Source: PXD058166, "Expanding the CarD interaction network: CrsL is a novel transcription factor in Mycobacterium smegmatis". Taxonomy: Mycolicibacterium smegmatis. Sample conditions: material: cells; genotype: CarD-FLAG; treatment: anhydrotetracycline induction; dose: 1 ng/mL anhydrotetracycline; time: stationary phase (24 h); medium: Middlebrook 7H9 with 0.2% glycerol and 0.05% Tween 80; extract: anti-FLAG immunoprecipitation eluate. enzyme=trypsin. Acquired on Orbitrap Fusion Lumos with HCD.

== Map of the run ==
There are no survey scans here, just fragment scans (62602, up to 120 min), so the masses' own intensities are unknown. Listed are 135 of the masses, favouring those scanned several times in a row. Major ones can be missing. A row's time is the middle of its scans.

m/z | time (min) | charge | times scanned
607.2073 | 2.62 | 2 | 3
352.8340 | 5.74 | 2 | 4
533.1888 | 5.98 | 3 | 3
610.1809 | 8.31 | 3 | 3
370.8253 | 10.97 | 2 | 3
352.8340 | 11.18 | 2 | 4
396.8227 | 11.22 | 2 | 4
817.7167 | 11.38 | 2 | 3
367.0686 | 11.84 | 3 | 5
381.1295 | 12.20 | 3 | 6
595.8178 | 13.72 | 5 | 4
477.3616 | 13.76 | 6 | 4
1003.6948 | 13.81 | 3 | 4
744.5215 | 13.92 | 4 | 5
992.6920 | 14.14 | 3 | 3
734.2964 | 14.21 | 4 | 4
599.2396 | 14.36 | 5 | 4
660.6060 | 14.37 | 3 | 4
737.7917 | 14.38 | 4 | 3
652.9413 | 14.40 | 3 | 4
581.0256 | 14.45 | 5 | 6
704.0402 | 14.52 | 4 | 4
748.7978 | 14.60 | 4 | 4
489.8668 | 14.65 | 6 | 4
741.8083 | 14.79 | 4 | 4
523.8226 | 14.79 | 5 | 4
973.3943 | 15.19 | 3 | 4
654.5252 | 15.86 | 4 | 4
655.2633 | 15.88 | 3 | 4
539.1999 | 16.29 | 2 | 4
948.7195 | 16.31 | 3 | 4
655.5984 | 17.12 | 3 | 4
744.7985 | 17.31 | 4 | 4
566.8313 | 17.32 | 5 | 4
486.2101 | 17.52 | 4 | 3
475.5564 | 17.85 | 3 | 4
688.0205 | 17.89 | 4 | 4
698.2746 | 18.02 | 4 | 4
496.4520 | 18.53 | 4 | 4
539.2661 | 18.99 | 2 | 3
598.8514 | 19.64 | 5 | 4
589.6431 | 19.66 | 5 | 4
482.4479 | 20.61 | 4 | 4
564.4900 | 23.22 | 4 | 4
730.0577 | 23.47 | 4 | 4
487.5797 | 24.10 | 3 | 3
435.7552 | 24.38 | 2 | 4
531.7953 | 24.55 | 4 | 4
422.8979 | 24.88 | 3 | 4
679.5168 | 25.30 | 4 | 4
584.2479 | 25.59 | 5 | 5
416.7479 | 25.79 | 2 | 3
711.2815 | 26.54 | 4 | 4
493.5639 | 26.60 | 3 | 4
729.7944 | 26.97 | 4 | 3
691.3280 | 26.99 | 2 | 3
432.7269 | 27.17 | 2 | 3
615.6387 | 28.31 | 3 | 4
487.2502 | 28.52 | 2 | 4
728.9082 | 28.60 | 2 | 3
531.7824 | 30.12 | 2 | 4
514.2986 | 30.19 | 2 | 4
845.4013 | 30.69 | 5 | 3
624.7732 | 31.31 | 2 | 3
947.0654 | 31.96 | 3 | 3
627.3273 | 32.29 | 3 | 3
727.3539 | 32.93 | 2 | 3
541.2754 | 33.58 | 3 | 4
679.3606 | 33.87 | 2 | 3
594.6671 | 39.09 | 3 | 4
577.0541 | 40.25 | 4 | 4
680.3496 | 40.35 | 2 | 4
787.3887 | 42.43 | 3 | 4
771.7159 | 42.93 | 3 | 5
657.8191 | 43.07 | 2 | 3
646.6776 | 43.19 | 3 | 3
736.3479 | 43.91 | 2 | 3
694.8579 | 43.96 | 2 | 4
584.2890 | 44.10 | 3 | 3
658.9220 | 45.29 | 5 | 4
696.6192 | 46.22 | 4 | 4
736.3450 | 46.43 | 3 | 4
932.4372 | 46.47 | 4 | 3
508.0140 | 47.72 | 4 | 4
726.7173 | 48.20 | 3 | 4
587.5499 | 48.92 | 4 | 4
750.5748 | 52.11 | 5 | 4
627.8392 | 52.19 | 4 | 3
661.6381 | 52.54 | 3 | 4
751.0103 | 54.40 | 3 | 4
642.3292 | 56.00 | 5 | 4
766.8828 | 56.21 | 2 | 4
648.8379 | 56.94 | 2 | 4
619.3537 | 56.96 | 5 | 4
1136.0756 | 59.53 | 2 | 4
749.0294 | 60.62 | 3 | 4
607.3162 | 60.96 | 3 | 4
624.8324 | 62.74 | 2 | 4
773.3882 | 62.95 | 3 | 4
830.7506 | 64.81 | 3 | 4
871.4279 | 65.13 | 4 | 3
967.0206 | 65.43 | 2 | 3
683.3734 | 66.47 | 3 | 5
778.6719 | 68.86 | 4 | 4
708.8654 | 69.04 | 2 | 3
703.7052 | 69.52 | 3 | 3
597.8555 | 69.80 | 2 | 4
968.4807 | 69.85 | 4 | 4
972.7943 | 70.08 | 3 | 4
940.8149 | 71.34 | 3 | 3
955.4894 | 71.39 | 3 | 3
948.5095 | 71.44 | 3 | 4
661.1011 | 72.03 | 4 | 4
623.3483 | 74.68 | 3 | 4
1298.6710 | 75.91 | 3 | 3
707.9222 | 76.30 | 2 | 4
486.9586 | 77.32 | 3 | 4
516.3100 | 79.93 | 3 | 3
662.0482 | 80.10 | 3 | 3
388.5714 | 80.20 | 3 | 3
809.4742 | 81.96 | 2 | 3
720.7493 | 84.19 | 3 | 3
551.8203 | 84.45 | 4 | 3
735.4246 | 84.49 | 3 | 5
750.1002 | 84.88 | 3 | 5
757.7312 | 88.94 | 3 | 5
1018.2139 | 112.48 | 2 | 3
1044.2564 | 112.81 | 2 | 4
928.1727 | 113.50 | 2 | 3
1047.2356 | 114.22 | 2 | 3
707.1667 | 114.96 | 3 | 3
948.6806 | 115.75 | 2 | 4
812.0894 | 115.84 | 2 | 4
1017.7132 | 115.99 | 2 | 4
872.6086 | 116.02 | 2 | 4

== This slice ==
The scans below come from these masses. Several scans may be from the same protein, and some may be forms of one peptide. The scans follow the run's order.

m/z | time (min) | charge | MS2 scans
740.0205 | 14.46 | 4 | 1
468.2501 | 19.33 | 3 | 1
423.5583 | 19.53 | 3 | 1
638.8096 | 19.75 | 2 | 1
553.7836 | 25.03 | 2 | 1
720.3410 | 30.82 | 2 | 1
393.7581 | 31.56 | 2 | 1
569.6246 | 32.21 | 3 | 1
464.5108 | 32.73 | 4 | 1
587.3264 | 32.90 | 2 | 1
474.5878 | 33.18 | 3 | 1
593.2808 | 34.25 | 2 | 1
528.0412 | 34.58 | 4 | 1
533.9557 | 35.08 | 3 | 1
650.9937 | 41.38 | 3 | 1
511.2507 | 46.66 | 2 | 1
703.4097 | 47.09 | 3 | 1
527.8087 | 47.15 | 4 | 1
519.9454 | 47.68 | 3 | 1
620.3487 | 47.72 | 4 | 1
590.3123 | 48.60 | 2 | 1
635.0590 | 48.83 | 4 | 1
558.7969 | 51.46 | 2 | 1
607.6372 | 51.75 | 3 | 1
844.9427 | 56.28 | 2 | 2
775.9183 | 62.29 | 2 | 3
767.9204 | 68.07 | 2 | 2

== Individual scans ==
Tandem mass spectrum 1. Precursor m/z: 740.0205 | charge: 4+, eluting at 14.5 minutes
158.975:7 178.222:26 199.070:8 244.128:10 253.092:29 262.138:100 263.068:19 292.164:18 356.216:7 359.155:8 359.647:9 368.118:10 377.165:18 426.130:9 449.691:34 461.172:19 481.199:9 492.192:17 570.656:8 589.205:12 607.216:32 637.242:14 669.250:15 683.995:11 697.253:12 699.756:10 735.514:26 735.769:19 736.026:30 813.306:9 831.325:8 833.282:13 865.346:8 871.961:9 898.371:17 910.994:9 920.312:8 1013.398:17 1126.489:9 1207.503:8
Best candidate: not identified

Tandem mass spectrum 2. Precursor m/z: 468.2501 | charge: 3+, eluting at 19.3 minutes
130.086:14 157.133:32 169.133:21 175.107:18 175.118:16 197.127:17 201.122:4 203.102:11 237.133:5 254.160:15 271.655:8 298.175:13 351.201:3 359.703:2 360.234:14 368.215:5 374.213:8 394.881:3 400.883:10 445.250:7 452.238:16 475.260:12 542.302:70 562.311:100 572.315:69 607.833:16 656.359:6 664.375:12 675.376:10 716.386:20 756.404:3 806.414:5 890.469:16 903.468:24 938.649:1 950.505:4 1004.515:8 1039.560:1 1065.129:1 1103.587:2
Best candidate: TTPVTPMTVDGKR [99%]
From: Cell entry (Mce) related family protein (MSMEI_1045, I7F7I0)
Fragment assignments: 175.11 a2; 175.12 y1; 203.10 b2; 298.18 int(TPV); 360.23 y3; 400.88 y11+++; 452.24 y8++; 475.26 y4; 675.38 y6; 806.41 y7; 903.47 y8; 1004.52 y9; 1103.59 y10
Probably mixed in: LAPRPVERPPVDPAAQR/4 at m/z 468.02, with 374.21 y3; 445.25 y4; 542.30 y5; 950.51 y9

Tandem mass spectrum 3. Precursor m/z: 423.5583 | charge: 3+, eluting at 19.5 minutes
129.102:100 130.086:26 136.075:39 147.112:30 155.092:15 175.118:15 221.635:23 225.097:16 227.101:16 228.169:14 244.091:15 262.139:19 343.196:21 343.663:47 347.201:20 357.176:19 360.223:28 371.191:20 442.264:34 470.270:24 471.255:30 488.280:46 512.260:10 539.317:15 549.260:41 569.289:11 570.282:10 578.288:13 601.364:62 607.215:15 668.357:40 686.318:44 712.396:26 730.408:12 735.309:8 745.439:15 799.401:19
Best candidate: LNELLHSDATR [99%]
From: Lipoprotein (MSMEG_3058, A0QWT6)
Fragment assignments: 175.12 y1; 343.66 y6++; 347.20 y3; 357.18 b3; 512.26 y9-H2O++; 549.26 y5; 578.29 y10++; 686.32 y6; 799.40 y7

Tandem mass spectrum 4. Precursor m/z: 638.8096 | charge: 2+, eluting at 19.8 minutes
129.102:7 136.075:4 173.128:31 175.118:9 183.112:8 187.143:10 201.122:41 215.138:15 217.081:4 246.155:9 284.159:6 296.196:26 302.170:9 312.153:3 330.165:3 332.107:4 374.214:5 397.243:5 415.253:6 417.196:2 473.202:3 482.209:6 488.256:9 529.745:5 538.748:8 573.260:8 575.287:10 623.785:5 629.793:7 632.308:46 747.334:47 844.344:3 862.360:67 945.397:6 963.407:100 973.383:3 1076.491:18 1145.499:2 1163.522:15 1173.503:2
Best candidate: ISITDDGSNQAR [99%]
From: Lipoprotein (MSMEG_3058, A0QWT6)
Fragment assignments: 173.13 a2; 175.12 y1; 183.11 b2-H2O; 187.14 int(IT-CO); 201.12 b2; 215.14 int(IT); 217.08 int(TD); 246.16 y2; 284.16 int(SIT-H2O); 296.20 b3-H2O; 302.17 int(SIT); 312.15 int(ITD-H2O); 330.17 int(ITD); 332.11 int(TDD); 374.21 y3; 397.24 b4-H2O; 415.25 b4; 417.20 int(SITD); 473.20 y9-H2O++; 482.21 y9++; 488.26 y4; 529.75 y10-H2O++; 538.75 y10++; 573.26 y11-H2O++; 575.29 y5; 632.31 y6; 747.33 y7; 844.34 y8-H2O; 862.36 y8; 945.40 y9-H2O; 963.41 y9; 1076.49 y10; 1163.52 y11

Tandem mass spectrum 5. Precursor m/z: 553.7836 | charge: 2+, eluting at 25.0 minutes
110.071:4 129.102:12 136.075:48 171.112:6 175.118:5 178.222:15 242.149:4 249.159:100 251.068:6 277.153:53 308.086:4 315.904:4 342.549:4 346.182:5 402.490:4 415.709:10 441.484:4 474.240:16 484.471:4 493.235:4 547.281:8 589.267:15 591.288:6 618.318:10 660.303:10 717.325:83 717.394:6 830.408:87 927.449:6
Best candidate: YLLGADQNGR [99%]
From: Binding-protein-dependent transport systems inner membrane component (MSMEI_0626, I7FWQ8)
Fragment assignments: 136.08 imm(Y); 171.11 int(LG); 175.12 y1; 242.15 int(LGA); 249.16 a2; 277.15 b2; 346.18 y3; 415.71 y8++; 474.24 y4; 589.27 y5; 660.30 y6; 717.33 y7; 830.41 y8

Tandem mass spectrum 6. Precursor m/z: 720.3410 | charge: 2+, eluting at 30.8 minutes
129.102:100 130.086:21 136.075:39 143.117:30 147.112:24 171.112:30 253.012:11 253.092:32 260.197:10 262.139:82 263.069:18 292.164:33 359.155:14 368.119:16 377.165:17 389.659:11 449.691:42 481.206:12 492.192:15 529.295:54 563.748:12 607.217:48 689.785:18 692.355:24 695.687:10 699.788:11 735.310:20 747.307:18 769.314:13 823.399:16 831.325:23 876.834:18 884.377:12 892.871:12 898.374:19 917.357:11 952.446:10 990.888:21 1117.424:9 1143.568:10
Best candidate: AVESTEMYPGDIK [99%]
From: Hypoxanthine phosphoribosyltransferase (hpt, A0R593)
Fragment assignments: 129.10 y1-H2O; 130.09 y1-NH3; 136.08 imm(Y); 143.12 a2; 147.11 y1; 171.11 b2; 260.20 y2; 529.30 y5; 692.36 y6; 823.40 y7; 952.45 y8

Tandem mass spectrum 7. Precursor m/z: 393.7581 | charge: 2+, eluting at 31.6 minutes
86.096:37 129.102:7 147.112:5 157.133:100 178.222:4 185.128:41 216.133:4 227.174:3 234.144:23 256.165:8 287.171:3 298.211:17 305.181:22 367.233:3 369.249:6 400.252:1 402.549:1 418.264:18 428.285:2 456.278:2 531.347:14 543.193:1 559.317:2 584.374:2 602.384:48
Best candidate: ALALLASK [99%]
From: Lipoprotein (MSMEG_3058, A0QWT6)
Fragment assignments: 86.10 imm(L/I); 129.10 y1-H2O; 147.11 y1; 157.13 a2; 185.13 b2; 216.13 y2-H2O; 227.17 int(LL); 234.14 y2; 256.17 b3; 287.17 y3-H2O; 298.21 int(LAL); 305.18 y3; 369.25 b4; 400.25 y4-H2O; 418.26 y4; 531.35 y5; 584.37 y6-H2O; 602.38 y6

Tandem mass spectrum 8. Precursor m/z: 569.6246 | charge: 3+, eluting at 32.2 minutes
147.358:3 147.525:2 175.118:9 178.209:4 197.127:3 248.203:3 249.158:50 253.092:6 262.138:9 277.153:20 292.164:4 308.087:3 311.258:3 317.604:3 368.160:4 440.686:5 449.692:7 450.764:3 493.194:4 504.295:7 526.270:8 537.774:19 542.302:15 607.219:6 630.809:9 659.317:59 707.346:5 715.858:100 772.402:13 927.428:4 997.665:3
Against scan 5, this peptide measures about 600.30 Da heavier. The peaks in common include scan 5's b2 and y1. Moved by the same mass, divided by the ion's charge: scan 5's y8++ to 715.86 (y13++ here).
Best candidate: YLLGADQNGRDVMVR [99%]
From: Binding-protein-dependent transport systems inner membrane component (MSMEI_0626, I7FWQ8)
Fragment assignments: 175.12 y1; 249.16 a2; 277.15 b2; 504.30 y4; 537.77 y9++; 630.81 y11++; 659.32 y12++; 707.35 y13-NH3++; 715.86 y13++; 772.40 y14++

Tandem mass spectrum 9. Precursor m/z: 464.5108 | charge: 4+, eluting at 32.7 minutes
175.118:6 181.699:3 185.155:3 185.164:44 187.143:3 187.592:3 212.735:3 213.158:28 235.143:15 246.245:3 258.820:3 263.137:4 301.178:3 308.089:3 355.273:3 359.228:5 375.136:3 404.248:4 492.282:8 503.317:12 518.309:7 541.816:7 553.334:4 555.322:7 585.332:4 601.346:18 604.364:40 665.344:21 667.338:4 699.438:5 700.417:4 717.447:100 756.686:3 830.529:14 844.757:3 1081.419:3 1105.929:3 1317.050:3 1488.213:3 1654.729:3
Best candidate: VRAVEMSVEEARPLLR [90%]
From: Cell entry (Mce) related family protein (MSMEI_1045, I7F7I0)
Fragment assignments: 175.12 y1; 492.28 y8++; 541.82 y9++; 555.32 b5; 585.33 y10++

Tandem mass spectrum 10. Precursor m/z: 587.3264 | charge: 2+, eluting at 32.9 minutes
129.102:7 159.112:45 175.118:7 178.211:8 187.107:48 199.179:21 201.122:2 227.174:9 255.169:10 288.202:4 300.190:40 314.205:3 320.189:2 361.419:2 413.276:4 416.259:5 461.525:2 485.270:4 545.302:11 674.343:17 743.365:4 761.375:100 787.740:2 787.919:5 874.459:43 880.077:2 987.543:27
Best candidate: SVLLSEEQIR [99%]
From: Hypoxanthine phosphoribosyltransferase (hpt, A0R593)
Fragment assignments: 159.11 a2; 175.12 y1; 187.11 b2; 199.18 int(LL-CO); 201.12 int(LS); 227.17 int(LL); 288.20 y2; 300.19 b3; 314.21 int(LLS); 413.28 b4; 416.26 y3; 485.27 y8-H2O++; 545.30 y4; 674.34 y5; 743.37 y6-H2O; 761.38 y6; 874.46 y7; 987.54 y8

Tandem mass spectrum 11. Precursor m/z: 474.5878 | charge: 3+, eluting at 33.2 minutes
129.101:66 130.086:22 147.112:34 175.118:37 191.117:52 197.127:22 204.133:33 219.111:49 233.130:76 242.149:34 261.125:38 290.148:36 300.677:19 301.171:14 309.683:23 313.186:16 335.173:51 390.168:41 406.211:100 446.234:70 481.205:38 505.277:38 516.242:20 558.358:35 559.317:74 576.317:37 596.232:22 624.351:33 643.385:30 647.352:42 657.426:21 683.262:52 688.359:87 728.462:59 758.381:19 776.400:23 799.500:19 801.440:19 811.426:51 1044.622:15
Best candidate: QKEFIEAAVAMGK [99%]
From: Binding-protein-dependent transport systems inner membrane component (MSMEI_0626, I7FWQ8)
Fragment assignments: 129.10 y1-H2O; 130.09 y1-NH3; 147.11 y1; 204.13 y2; 242.15 int(AAV); 313.19 int(AAVA); 335.17 y3; 406.21 y4; 505.28 y5; 516.24 b4-NH3; 576.32 y6; 647.35 y7; 758.38 b6-NH3; 776.40 y8
Probably mixed in: FAAVVALQK/2 at m/z 473.79, with 219.11 b2; 290.15 b3; 558.36 y5; 559.32 b6; 657.43 y6; 728.46 y7; 799.50 y8

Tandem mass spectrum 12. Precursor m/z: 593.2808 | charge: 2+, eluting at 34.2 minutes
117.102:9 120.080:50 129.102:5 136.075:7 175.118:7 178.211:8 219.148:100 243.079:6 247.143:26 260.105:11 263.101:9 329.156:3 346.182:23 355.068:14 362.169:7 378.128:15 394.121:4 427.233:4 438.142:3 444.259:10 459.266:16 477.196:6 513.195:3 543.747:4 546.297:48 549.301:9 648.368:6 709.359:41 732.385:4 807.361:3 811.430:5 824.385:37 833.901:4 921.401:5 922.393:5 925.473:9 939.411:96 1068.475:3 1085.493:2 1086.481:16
Best candidate: VFDDYSLGNR [99%]
From: Lipoprotein (MSMEG_3058, A0QWT6)
Fragment assignments: 120.08 imm(F); 136.08 imm(Y); 175.12 y1; 219.15 a2; 247.14 b2; 263.10 int(FD); 329.16 y3-NH3; 346.18 y3; 362.17 b3; 378.13 int(FDD); 394.12 int(DDY); 459.27 y4; 477.20 b4; 543.75 y9++; 546.30 y5; 709.36 y6; 807.36 y7-NH3; 824.39 y7; 921.40 y8-H2O; 922.39 y8-NH3; 939.41 y8; 1068.48 y9-H2O; 1086.48 y9

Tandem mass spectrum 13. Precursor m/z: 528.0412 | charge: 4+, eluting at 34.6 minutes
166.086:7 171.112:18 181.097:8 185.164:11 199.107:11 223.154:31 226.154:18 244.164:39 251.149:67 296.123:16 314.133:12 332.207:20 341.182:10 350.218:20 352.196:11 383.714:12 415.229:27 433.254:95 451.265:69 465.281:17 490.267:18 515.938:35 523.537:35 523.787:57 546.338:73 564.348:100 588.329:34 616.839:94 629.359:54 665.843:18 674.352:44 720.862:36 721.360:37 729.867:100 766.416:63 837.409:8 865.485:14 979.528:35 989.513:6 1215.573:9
Best candidate: HLVTLPTDGPVNVHTIGNPK [99%]
From: Lipoprotein (MSMEG_3058, A0QWT6)
Fragment assignments: 171.11 int(IG); 181.10 int(PT-H2O); 199.11 int(PT); 223.15 a2; 226.15 y2-H2O; 244.16 y2; 251.15 b2; 296.12 int(PTD-H2O); 314.13 int(PTD); 332.21 b3-H2O; 341.18 y3-NH3; 350.22 b3; 352.20 int(HTI); 383.71 y7++; 415.23 y4; 451.27 b4; 490.27 y9++; 515.94 y15+++; 523.54 precursor-H2O++++; 523.79 precursor-NH3++++; 546.34 b5-H2O; 564.35 b5; 588.33 y11++; 616.84 y12++; 629.36 y6; 665.84 y13-NH3++; 674.35 y13++; 766.42 y7; 865.49 y8; 979.53 y9

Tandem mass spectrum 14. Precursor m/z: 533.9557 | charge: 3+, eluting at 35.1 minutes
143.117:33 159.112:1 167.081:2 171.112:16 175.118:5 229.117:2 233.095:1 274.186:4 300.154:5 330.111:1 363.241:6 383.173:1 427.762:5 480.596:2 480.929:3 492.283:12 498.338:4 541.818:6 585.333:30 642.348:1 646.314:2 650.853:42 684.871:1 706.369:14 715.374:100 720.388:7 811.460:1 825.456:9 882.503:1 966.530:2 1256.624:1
Compared with scan 9, the neutral mass is about 255.17 Da lighter. Shared peaks include that scan's y1, y8++, y9++ and y10++. Moved by the same mass: that scan's b5 to 300.15 (b3 here).
Best candidate: AVEMSVEEARPLLR [99%]
From: Cell entry (Mce) related family protein (MSMEI_1045, I7F7I0)
Fragment assignments: 143.12 a2; 171.11 b2; 175.12 y1; 229.12 int(VE); 300.15 b3; 363.24 y6++; 427.76 y7++; 492.28 y8++; 498.34 y4; 541.82 y9++; 585.33 y10++; 650.85 y11++; 706.37 y12-H2O++; 715.37 y12++; 966.53 y8-NH3

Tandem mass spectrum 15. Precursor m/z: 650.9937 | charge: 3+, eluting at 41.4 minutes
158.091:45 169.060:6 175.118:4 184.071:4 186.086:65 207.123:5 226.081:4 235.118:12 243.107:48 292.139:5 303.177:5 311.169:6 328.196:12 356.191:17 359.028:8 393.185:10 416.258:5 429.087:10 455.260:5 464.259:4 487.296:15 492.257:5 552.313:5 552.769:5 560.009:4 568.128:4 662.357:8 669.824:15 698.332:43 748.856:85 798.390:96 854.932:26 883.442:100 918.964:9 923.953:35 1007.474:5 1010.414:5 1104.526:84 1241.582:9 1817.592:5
Best candidate: NAGLVTGPHPDEFEALAGR [99%]
From: Cell entry (Mce) related family protein (MSMEI_1045, I7F7I0)
Fragment assignments: 158.09 a2; 169.06 b2-NH3; 175.12 y1; 186.09 b2; 207.12 int(PH-CO); 226.08 b3-NH3; 235.12 int(PH); 243.11 b3; 292.14 int(GPH); 303.18 y3; 328.20 a4; 356.19 b4; 393.19 int(TGPH); 416.26 y4; 455.26 b5; 487.30 y5; 552.77 y10++; 669.82 y12++; 698.33 y13++; 748.86 y14++; 798.39 y15++; 854.93 y16++; 883.44 y17++; 918.96 y18++; 1007.47 y9; 1104.53 y10; 1241.58 y11

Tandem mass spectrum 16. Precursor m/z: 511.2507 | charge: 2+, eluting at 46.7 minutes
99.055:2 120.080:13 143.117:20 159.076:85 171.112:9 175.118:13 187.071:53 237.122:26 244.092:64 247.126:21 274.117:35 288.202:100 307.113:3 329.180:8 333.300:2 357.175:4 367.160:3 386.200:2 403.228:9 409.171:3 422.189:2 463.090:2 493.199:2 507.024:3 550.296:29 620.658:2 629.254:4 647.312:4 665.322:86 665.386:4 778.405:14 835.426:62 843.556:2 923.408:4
Best candidate: DAGLDFDIR [99%]
From: Lipoprotein (MSMEG_3058, A0QWT6)
Fragment assignments: 120.08 imm(F); 143.12 int(GL-CO); 159.08 a2; 171.11 int(GL); 175.12 y1; 187.07 b2; 244.09 b3; 288.20 y2; 329.18 a4; 357.18 b4; 386.20 y3-NH3; 403.23 y3; 550.30 y4; 647.31 y5-H2O; 665.32 y5; 778.41 y6; 835.43 y7

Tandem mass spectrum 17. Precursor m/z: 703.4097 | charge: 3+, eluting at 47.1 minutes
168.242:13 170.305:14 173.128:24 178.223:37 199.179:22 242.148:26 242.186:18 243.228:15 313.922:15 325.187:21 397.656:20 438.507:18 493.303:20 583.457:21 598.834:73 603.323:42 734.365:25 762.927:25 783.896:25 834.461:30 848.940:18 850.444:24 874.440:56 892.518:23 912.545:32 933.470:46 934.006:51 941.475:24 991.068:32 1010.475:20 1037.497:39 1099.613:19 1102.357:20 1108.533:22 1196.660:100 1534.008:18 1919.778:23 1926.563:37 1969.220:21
Best candidate: KLTVAATQVPHAEILEFIK [60%]
From: Lipoprotein (MSMEG_3058, A0QWT6), if the peptide is right
Fragment assignments: 242.15 int(VAA); 242.19 b2; 325.19 int(QVP); 598.83 y10++; 762.93 y13++; 912.55 b9; 934.01 y17++; 1099.61 y9; 1196.66 y10

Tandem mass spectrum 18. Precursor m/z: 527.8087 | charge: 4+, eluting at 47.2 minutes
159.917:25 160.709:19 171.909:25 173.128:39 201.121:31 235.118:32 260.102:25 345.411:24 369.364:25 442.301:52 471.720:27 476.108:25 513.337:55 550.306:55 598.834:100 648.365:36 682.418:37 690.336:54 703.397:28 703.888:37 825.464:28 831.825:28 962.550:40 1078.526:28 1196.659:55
Best candidate: KLTVAATQVPHAEILEFIK [90%]
From: Lipoprotein (MSMEG_3058, A0QWT6)
Fragment assignments: 173.13 int(TV-CO); 201.12 int(TV); 235.12 int(PH); 442.30 b4; 513.34 b5; 550.31 y9++; 598.83 y10++; 648.37 y11++; 703.40 y12-H2O++; 703.89 y12-NH3++; 962.55 y8; 1196.66 y10

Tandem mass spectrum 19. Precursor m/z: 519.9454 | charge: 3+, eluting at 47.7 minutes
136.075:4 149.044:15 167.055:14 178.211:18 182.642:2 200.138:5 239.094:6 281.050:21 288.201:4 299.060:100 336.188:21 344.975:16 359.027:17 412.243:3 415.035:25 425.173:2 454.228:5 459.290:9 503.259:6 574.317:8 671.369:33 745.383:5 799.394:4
Best candidate: NLQFIEAAPDLQAK [90%]
From: Lipoprotein (MSMEG_3058, A0QWT6)
Fragment assignments: 200.14 a2; 336.19 y6++; 454.23 int(PDLQ); 459.29 y4; 503.26 b4; 574.32 y5; 671.37 y6; 745.38 b6; 799.39 b7-NH3

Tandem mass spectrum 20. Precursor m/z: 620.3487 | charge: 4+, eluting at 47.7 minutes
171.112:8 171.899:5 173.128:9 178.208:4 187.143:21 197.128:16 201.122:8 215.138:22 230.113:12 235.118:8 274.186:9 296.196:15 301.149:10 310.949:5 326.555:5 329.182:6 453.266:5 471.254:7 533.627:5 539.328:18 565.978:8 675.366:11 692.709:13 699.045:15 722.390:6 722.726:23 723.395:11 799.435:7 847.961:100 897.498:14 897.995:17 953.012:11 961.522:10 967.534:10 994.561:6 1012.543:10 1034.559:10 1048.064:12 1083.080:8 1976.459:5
Best candidate: LTVAATQVPHAEILEFIKNGQAK [90%]
From: Lipoprotein (MSMEG_3058, A0QWT6)
Fragment assignments: 171.11 int(VA); 187.14 a2; 197.13 b2-H2O; 201.12 y2-NH3; 215.14 b2; 230.11 int(TQ); 235.12 int(PH); 296.20 b3-H2O; 301.15 int(ATQ); 329.18 y3-NH3; 453.27 y8++; 692.71 b19+++; 722.39 y20+++; 799.44 y14++; 847.96 y15++; 897.50 y16++; 898.00 y16++ isotope; 953.01 y17-NH3++; 961.52 y17++; 1034.56 y9; 1083.08 y20++

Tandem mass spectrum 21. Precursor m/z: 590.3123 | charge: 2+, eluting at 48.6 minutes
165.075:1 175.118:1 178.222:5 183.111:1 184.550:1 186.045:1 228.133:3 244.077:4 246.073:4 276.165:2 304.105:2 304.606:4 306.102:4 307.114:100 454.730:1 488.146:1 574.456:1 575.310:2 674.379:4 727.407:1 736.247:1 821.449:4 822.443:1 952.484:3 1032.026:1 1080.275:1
Best candidate: GAVMFVTDLAR [90%]
From: Hypoxanthine phosphoribosyltransferase (hpt, A0R593)
Fragment assignments: 175.12 y1; 228.13 b3; 575.31 y5; 674.38 y6; 821.45 y7; 952.48 y8

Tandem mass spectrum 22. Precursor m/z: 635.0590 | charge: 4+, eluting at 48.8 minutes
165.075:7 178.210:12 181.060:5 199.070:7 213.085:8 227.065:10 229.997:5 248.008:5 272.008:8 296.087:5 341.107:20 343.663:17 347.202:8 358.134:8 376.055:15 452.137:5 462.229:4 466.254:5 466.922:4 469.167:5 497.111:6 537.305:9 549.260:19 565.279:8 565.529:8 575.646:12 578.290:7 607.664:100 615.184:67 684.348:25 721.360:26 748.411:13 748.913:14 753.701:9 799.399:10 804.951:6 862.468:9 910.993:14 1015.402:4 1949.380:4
Against scan 3, the neutral mass is about 1268.55 Da heavier. Shared peaks include that scan's y3, y5, y6++, y7 and y10++.
Best candidate: EDNQDDPDIVKLNELLHSDATR [99%]
From: Lipoprotein (MSMEG_3058, A0QWT6)
Fragment assignments: 213.09 int(DP); 227.07 b2-H2O; 341.11 b3-H2O; 343.66 y6++; 347.20 y3; 358.13 int(DNQ); 462.23 y4; 466.25 y12+++; 469.17 b4-H2O; 549.26 y5; 578.29 y10++; 607.66 y16+++; 684.35 y18+++; 748.41 y13++; 748.91 y13++ isotope; 799.40 y7; 804.95 y14++; 862.47 y15++; 910.99 y16++

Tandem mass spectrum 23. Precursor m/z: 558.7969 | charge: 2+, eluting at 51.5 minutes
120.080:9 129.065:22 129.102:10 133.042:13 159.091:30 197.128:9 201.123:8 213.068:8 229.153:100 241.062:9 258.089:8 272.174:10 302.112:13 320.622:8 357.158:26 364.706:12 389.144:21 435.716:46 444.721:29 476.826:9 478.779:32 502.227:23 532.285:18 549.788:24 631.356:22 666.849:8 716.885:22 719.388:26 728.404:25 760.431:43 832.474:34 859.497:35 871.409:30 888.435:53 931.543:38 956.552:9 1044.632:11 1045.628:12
Best candidate: C[Carbamidomethyl]PVFRLDPL [99%]
From: Cell entry (Mce) related family protein (MSMEI_1045, I7F7I0)
Fragment assignments: 120.08 imm(F); 133.04 a1; 197.13 int(PV); 229.15 y2; 258.09 b2; 357.16 b3; 435.72 b7-H2O++; 444.72 b7++; 478.78 y8++; 532.29 int(FRLD); 549.79 precursor-H2O++; 728.40 int(PVFRLD); 760.43 y6; 859.50 y7; 871.41 b7-NH3; 888.44 b7; 956.55 y8

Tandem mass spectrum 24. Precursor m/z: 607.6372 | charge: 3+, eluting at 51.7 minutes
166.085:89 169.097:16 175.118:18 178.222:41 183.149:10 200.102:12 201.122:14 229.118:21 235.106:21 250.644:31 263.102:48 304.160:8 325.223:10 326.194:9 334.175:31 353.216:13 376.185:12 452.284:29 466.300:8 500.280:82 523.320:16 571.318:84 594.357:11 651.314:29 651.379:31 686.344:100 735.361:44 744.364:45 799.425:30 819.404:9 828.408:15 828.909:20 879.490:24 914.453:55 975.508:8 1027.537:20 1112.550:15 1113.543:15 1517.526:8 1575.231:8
Best candidate: DFIKERWPGGDVSPAF [90%]
From: Lipoprotein (MSMEG_3058, A0QWT6)
Fragment assignments: 166.09 y1; 235.11 a2; 263.10 b2; 334.18 y3; 376.19 b3; 651.31 b11++; 735.36 b13-H2O++; 744.36 b13++; 819.40 b15-H2O++; 828.41 b15++; 828.91 b15++ isotope; 975.51 b7; 1112.55 b9-NH3
Probably mixed in: AAPLLQAQIDIDAPVER/3 at m/z 607.33, with 175.12 y1; 304.16 y2; 353.22 b4; 466.30 b5; 500.28 y4; 571.32 y5; 594.36 b6; 686.34 y6; 799.43 y7; 914.45 y8; 1027.54 y9

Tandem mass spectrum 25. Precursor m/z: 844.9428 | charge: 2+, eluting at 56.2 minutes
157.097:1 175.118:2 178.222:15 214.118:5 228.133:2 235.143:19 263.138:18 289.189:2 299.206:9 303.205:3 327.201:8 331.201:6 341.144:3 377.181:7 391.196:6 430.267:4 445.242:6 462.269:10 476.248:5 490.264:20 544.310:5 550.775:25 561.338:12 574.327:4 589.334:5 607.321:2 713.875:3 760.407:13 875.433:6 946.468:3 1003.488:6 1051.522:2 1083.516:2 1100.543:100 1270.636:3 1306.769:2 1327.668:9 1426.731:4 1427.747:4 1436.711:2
Best candidate: YVVGGLPGADWTANLR [99%]
From: Cell entry (Mce) related family protein (MSMEI_1045, I7F7I0)
Fragment assignments: 157.10 int(VG); 175.12 y1; 214.12 int(VGG); 228.13 int(NL); 235.14 a2; 263.14 b2; 327.20 int(VGGL); 341.14 int(PGAD); 476.25 b5; 550.78 y10++; 561.34 a6; 574.33 y5; 589.33 b6; 607.32 y11++; 713.88 y14++; 760.41 y6; 875.43 y7; 946.47 y8; 1003.49 y9; 1083.52 y10-NH3; 1100.54 y10; 1270.64 y12; 1327.67 y13; 1426.73 y14

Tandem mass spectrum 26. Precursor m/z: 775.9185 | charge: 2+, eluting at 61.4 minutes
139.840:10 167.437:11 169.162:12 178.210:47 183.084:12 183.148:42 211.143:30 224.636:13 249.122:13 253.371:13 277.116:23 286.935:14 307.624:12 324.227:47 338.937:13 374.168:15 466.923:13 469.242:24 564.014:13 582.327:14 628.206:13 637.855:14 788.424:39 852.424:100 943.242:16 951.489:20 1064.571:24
Best candidate: EFPILVPTGVGFM[Oxidation]K [90%]
From: Cell entry (Mce) related family protein (MSMEI_1045, I7F7I0)
Fragment assignments: 183.15 int(PI-CO); 211.14 int(PI); 249.12 a2; 277.12 b2; 324.23 int(PIL); 374.17 b3; 469.24 b4-H2O; 582.33 b5-H2O; 637.86 y12++; 788.42 y8-CH4SO; 852.42 y8; 951.49 y9; 1064.57 y10

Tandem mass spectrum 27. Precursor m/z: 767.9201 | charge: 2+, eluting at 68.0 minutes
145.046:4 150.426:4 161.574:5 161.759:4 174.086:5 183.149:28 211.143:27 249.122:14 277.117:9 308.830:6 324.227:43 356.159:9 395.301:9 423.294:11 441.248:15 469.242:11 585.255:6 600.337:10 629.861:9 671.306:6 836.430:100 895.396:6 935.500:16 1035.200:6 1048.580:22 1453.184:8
Relative to scan 26, this peptide measures about 16.00 Da lighter. Shared peaks include that scan's b2. Moved by the same mass, divided by the ion's charge: scan 26's y8 to 836.43, y9 to 935.50, y10 to 1048.58, y12++ to 629.86.
Best candidate: EFPILVPTGVGFMK [90%]
From: Cell entry (Mce) related family protein (MSMEI_1045, I7F7I0)
Fragment assignments: 183.15 int(PI-CO); 211.14 int(PI); 249.12 a2; 277.12 b2; 324.23 int(PIL); 356.16 b3-H2O; 423.29 int(PILV); 469.24 b4-H2O; 600.34 b5; 629.86 y12++; 836.43 y8; 935.50 y9; 1048.58 y10

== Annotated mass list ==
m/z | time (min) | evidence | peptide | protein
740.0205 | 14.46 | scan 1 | unknown | -
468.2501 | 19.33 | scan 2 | TTPVTPMTVDGKR | Cell entry (Mce) related family protein (I7F7I0)
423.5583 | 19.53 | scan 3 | LNELLHSDATR | Lipoprotein (A0QWT6)
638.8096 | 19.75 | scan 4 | ISITDDGSNQAR | Lipoprotein (A0QWT6)
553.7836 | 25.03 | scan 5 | YLLGADQNGR | Binding-protein-dependent transport systems inner membrane component (I7FWQ8)
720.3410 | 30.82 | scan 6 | AVESTEMYPGDIK | hpt
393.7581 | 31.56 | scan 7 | ALALLASK | Lipoprotein (A0QWT6)
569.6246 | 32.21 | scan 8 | YLLGADQNGRDVMVR | Binding-protein-dependent transport systems inner membrane component (I7FWQ8)
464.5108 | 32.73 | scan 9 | VRAVEMSVEEARPLLR | Cell entry (Mce) related family protein (I7F7I0)
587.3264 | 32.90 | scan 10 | SVLLSEEQIR | hpt
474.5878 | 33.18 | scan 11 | QKEFIEAAVAMGK | Binding-protein-dependent transport systems inner membrane component (I7FWQ8)
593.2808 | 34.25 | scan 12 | VFDDYSLGNR | Lipoprotein (A0QWT6)
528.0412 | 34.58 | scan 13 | HLVTLPTDGPVNVHTIGNPK | Lipoprotein (A0QWT6)
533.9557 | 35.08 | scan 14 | AVEMSVEEARPLLR | Cell entry (Mce) related family protein (I7F7I0)
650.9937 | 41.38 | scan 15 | NAGLVTGPHPDEFEALAGR | Cell entry (Mce) related family protein (I7F7I0)
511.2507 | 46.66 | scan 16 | DAGLDFDIR | Lipoprotein (A0QWT6)
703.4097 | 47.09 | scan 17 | KLTVAATQVPHAEILEFIK (uncertain) | Lipoprotein (A0QWT6), if the peptide is right
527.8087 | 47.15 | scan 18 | KLTVAATQVPHAEILEFIK | Lipoprotein (A0QWT6)
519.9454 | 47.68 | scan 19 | NLQFIEAAPDLQAK | Lipoprotein (A0QWT6)
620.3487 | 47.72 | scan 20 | LTVAATQVPHAEILEFIKNGQAK | Lipoprotein (A0QWT6)
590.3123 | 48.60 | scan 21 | GAVMFVTDLAR | hpt
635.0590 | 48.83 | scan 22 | EDNQDDPDIVKLNELLHSDATR | Lipoprotein (A0QWT6)
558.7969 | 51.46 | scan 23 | C[Carbamidomethyl]PVFRLDPL | Cell entry (Mce) related family protein (I7F7I0)
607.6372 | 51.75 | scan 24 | DFIKERWPGGDVSPAF | Lipoprotein (A0QWT6)
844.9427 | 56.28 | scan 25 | YVVGGLPGADWTANLR | Cell entry (Mce) related family protein (I7F7I0)
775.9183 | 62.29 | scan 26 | EFPILVPTGVGFM[Oxidation]K | Cell entry (Mce) related family protein (I7F7I0)
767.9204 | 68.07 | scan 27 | EFPILVPTGVGFMK | Cell entry (Mce) related family protein (I7F7I0)

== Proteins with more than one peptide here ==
- Scans 2, 9, 14, 15, 23, 25, 26 and 27: 7 peptides of Cell entry (Mce) related family protein (MSMEI_1045, I7F7I0). These scans cover residues 52-80 and 96-153 of its 153 residues.
- Scans 3, 4, 7, 12, 13, 16, 18, 19, 20, 22 and 24: 11 peptides of Lipoprotein (MSMEG_3058, A0QWT6). These scans cover residues 44-86, 145-198 and 242-279 of its 279 residues. Scan 17 may belong here too.
- Scans 5, 8 and 11: 3 peptides of Binding-protein-dependent transport systems inner membrane component (MSMEI_0626, I7FWQ8). These scans cover residues 98-112 and 221-233 of its 336 residues.
- Scans 6, 10 and 21: 3 peptides of Hypoxanthine phosphoribosyltransferase (hpt, A0R593). These scans cover residues 4-26 and 57-67 of its 193 residues.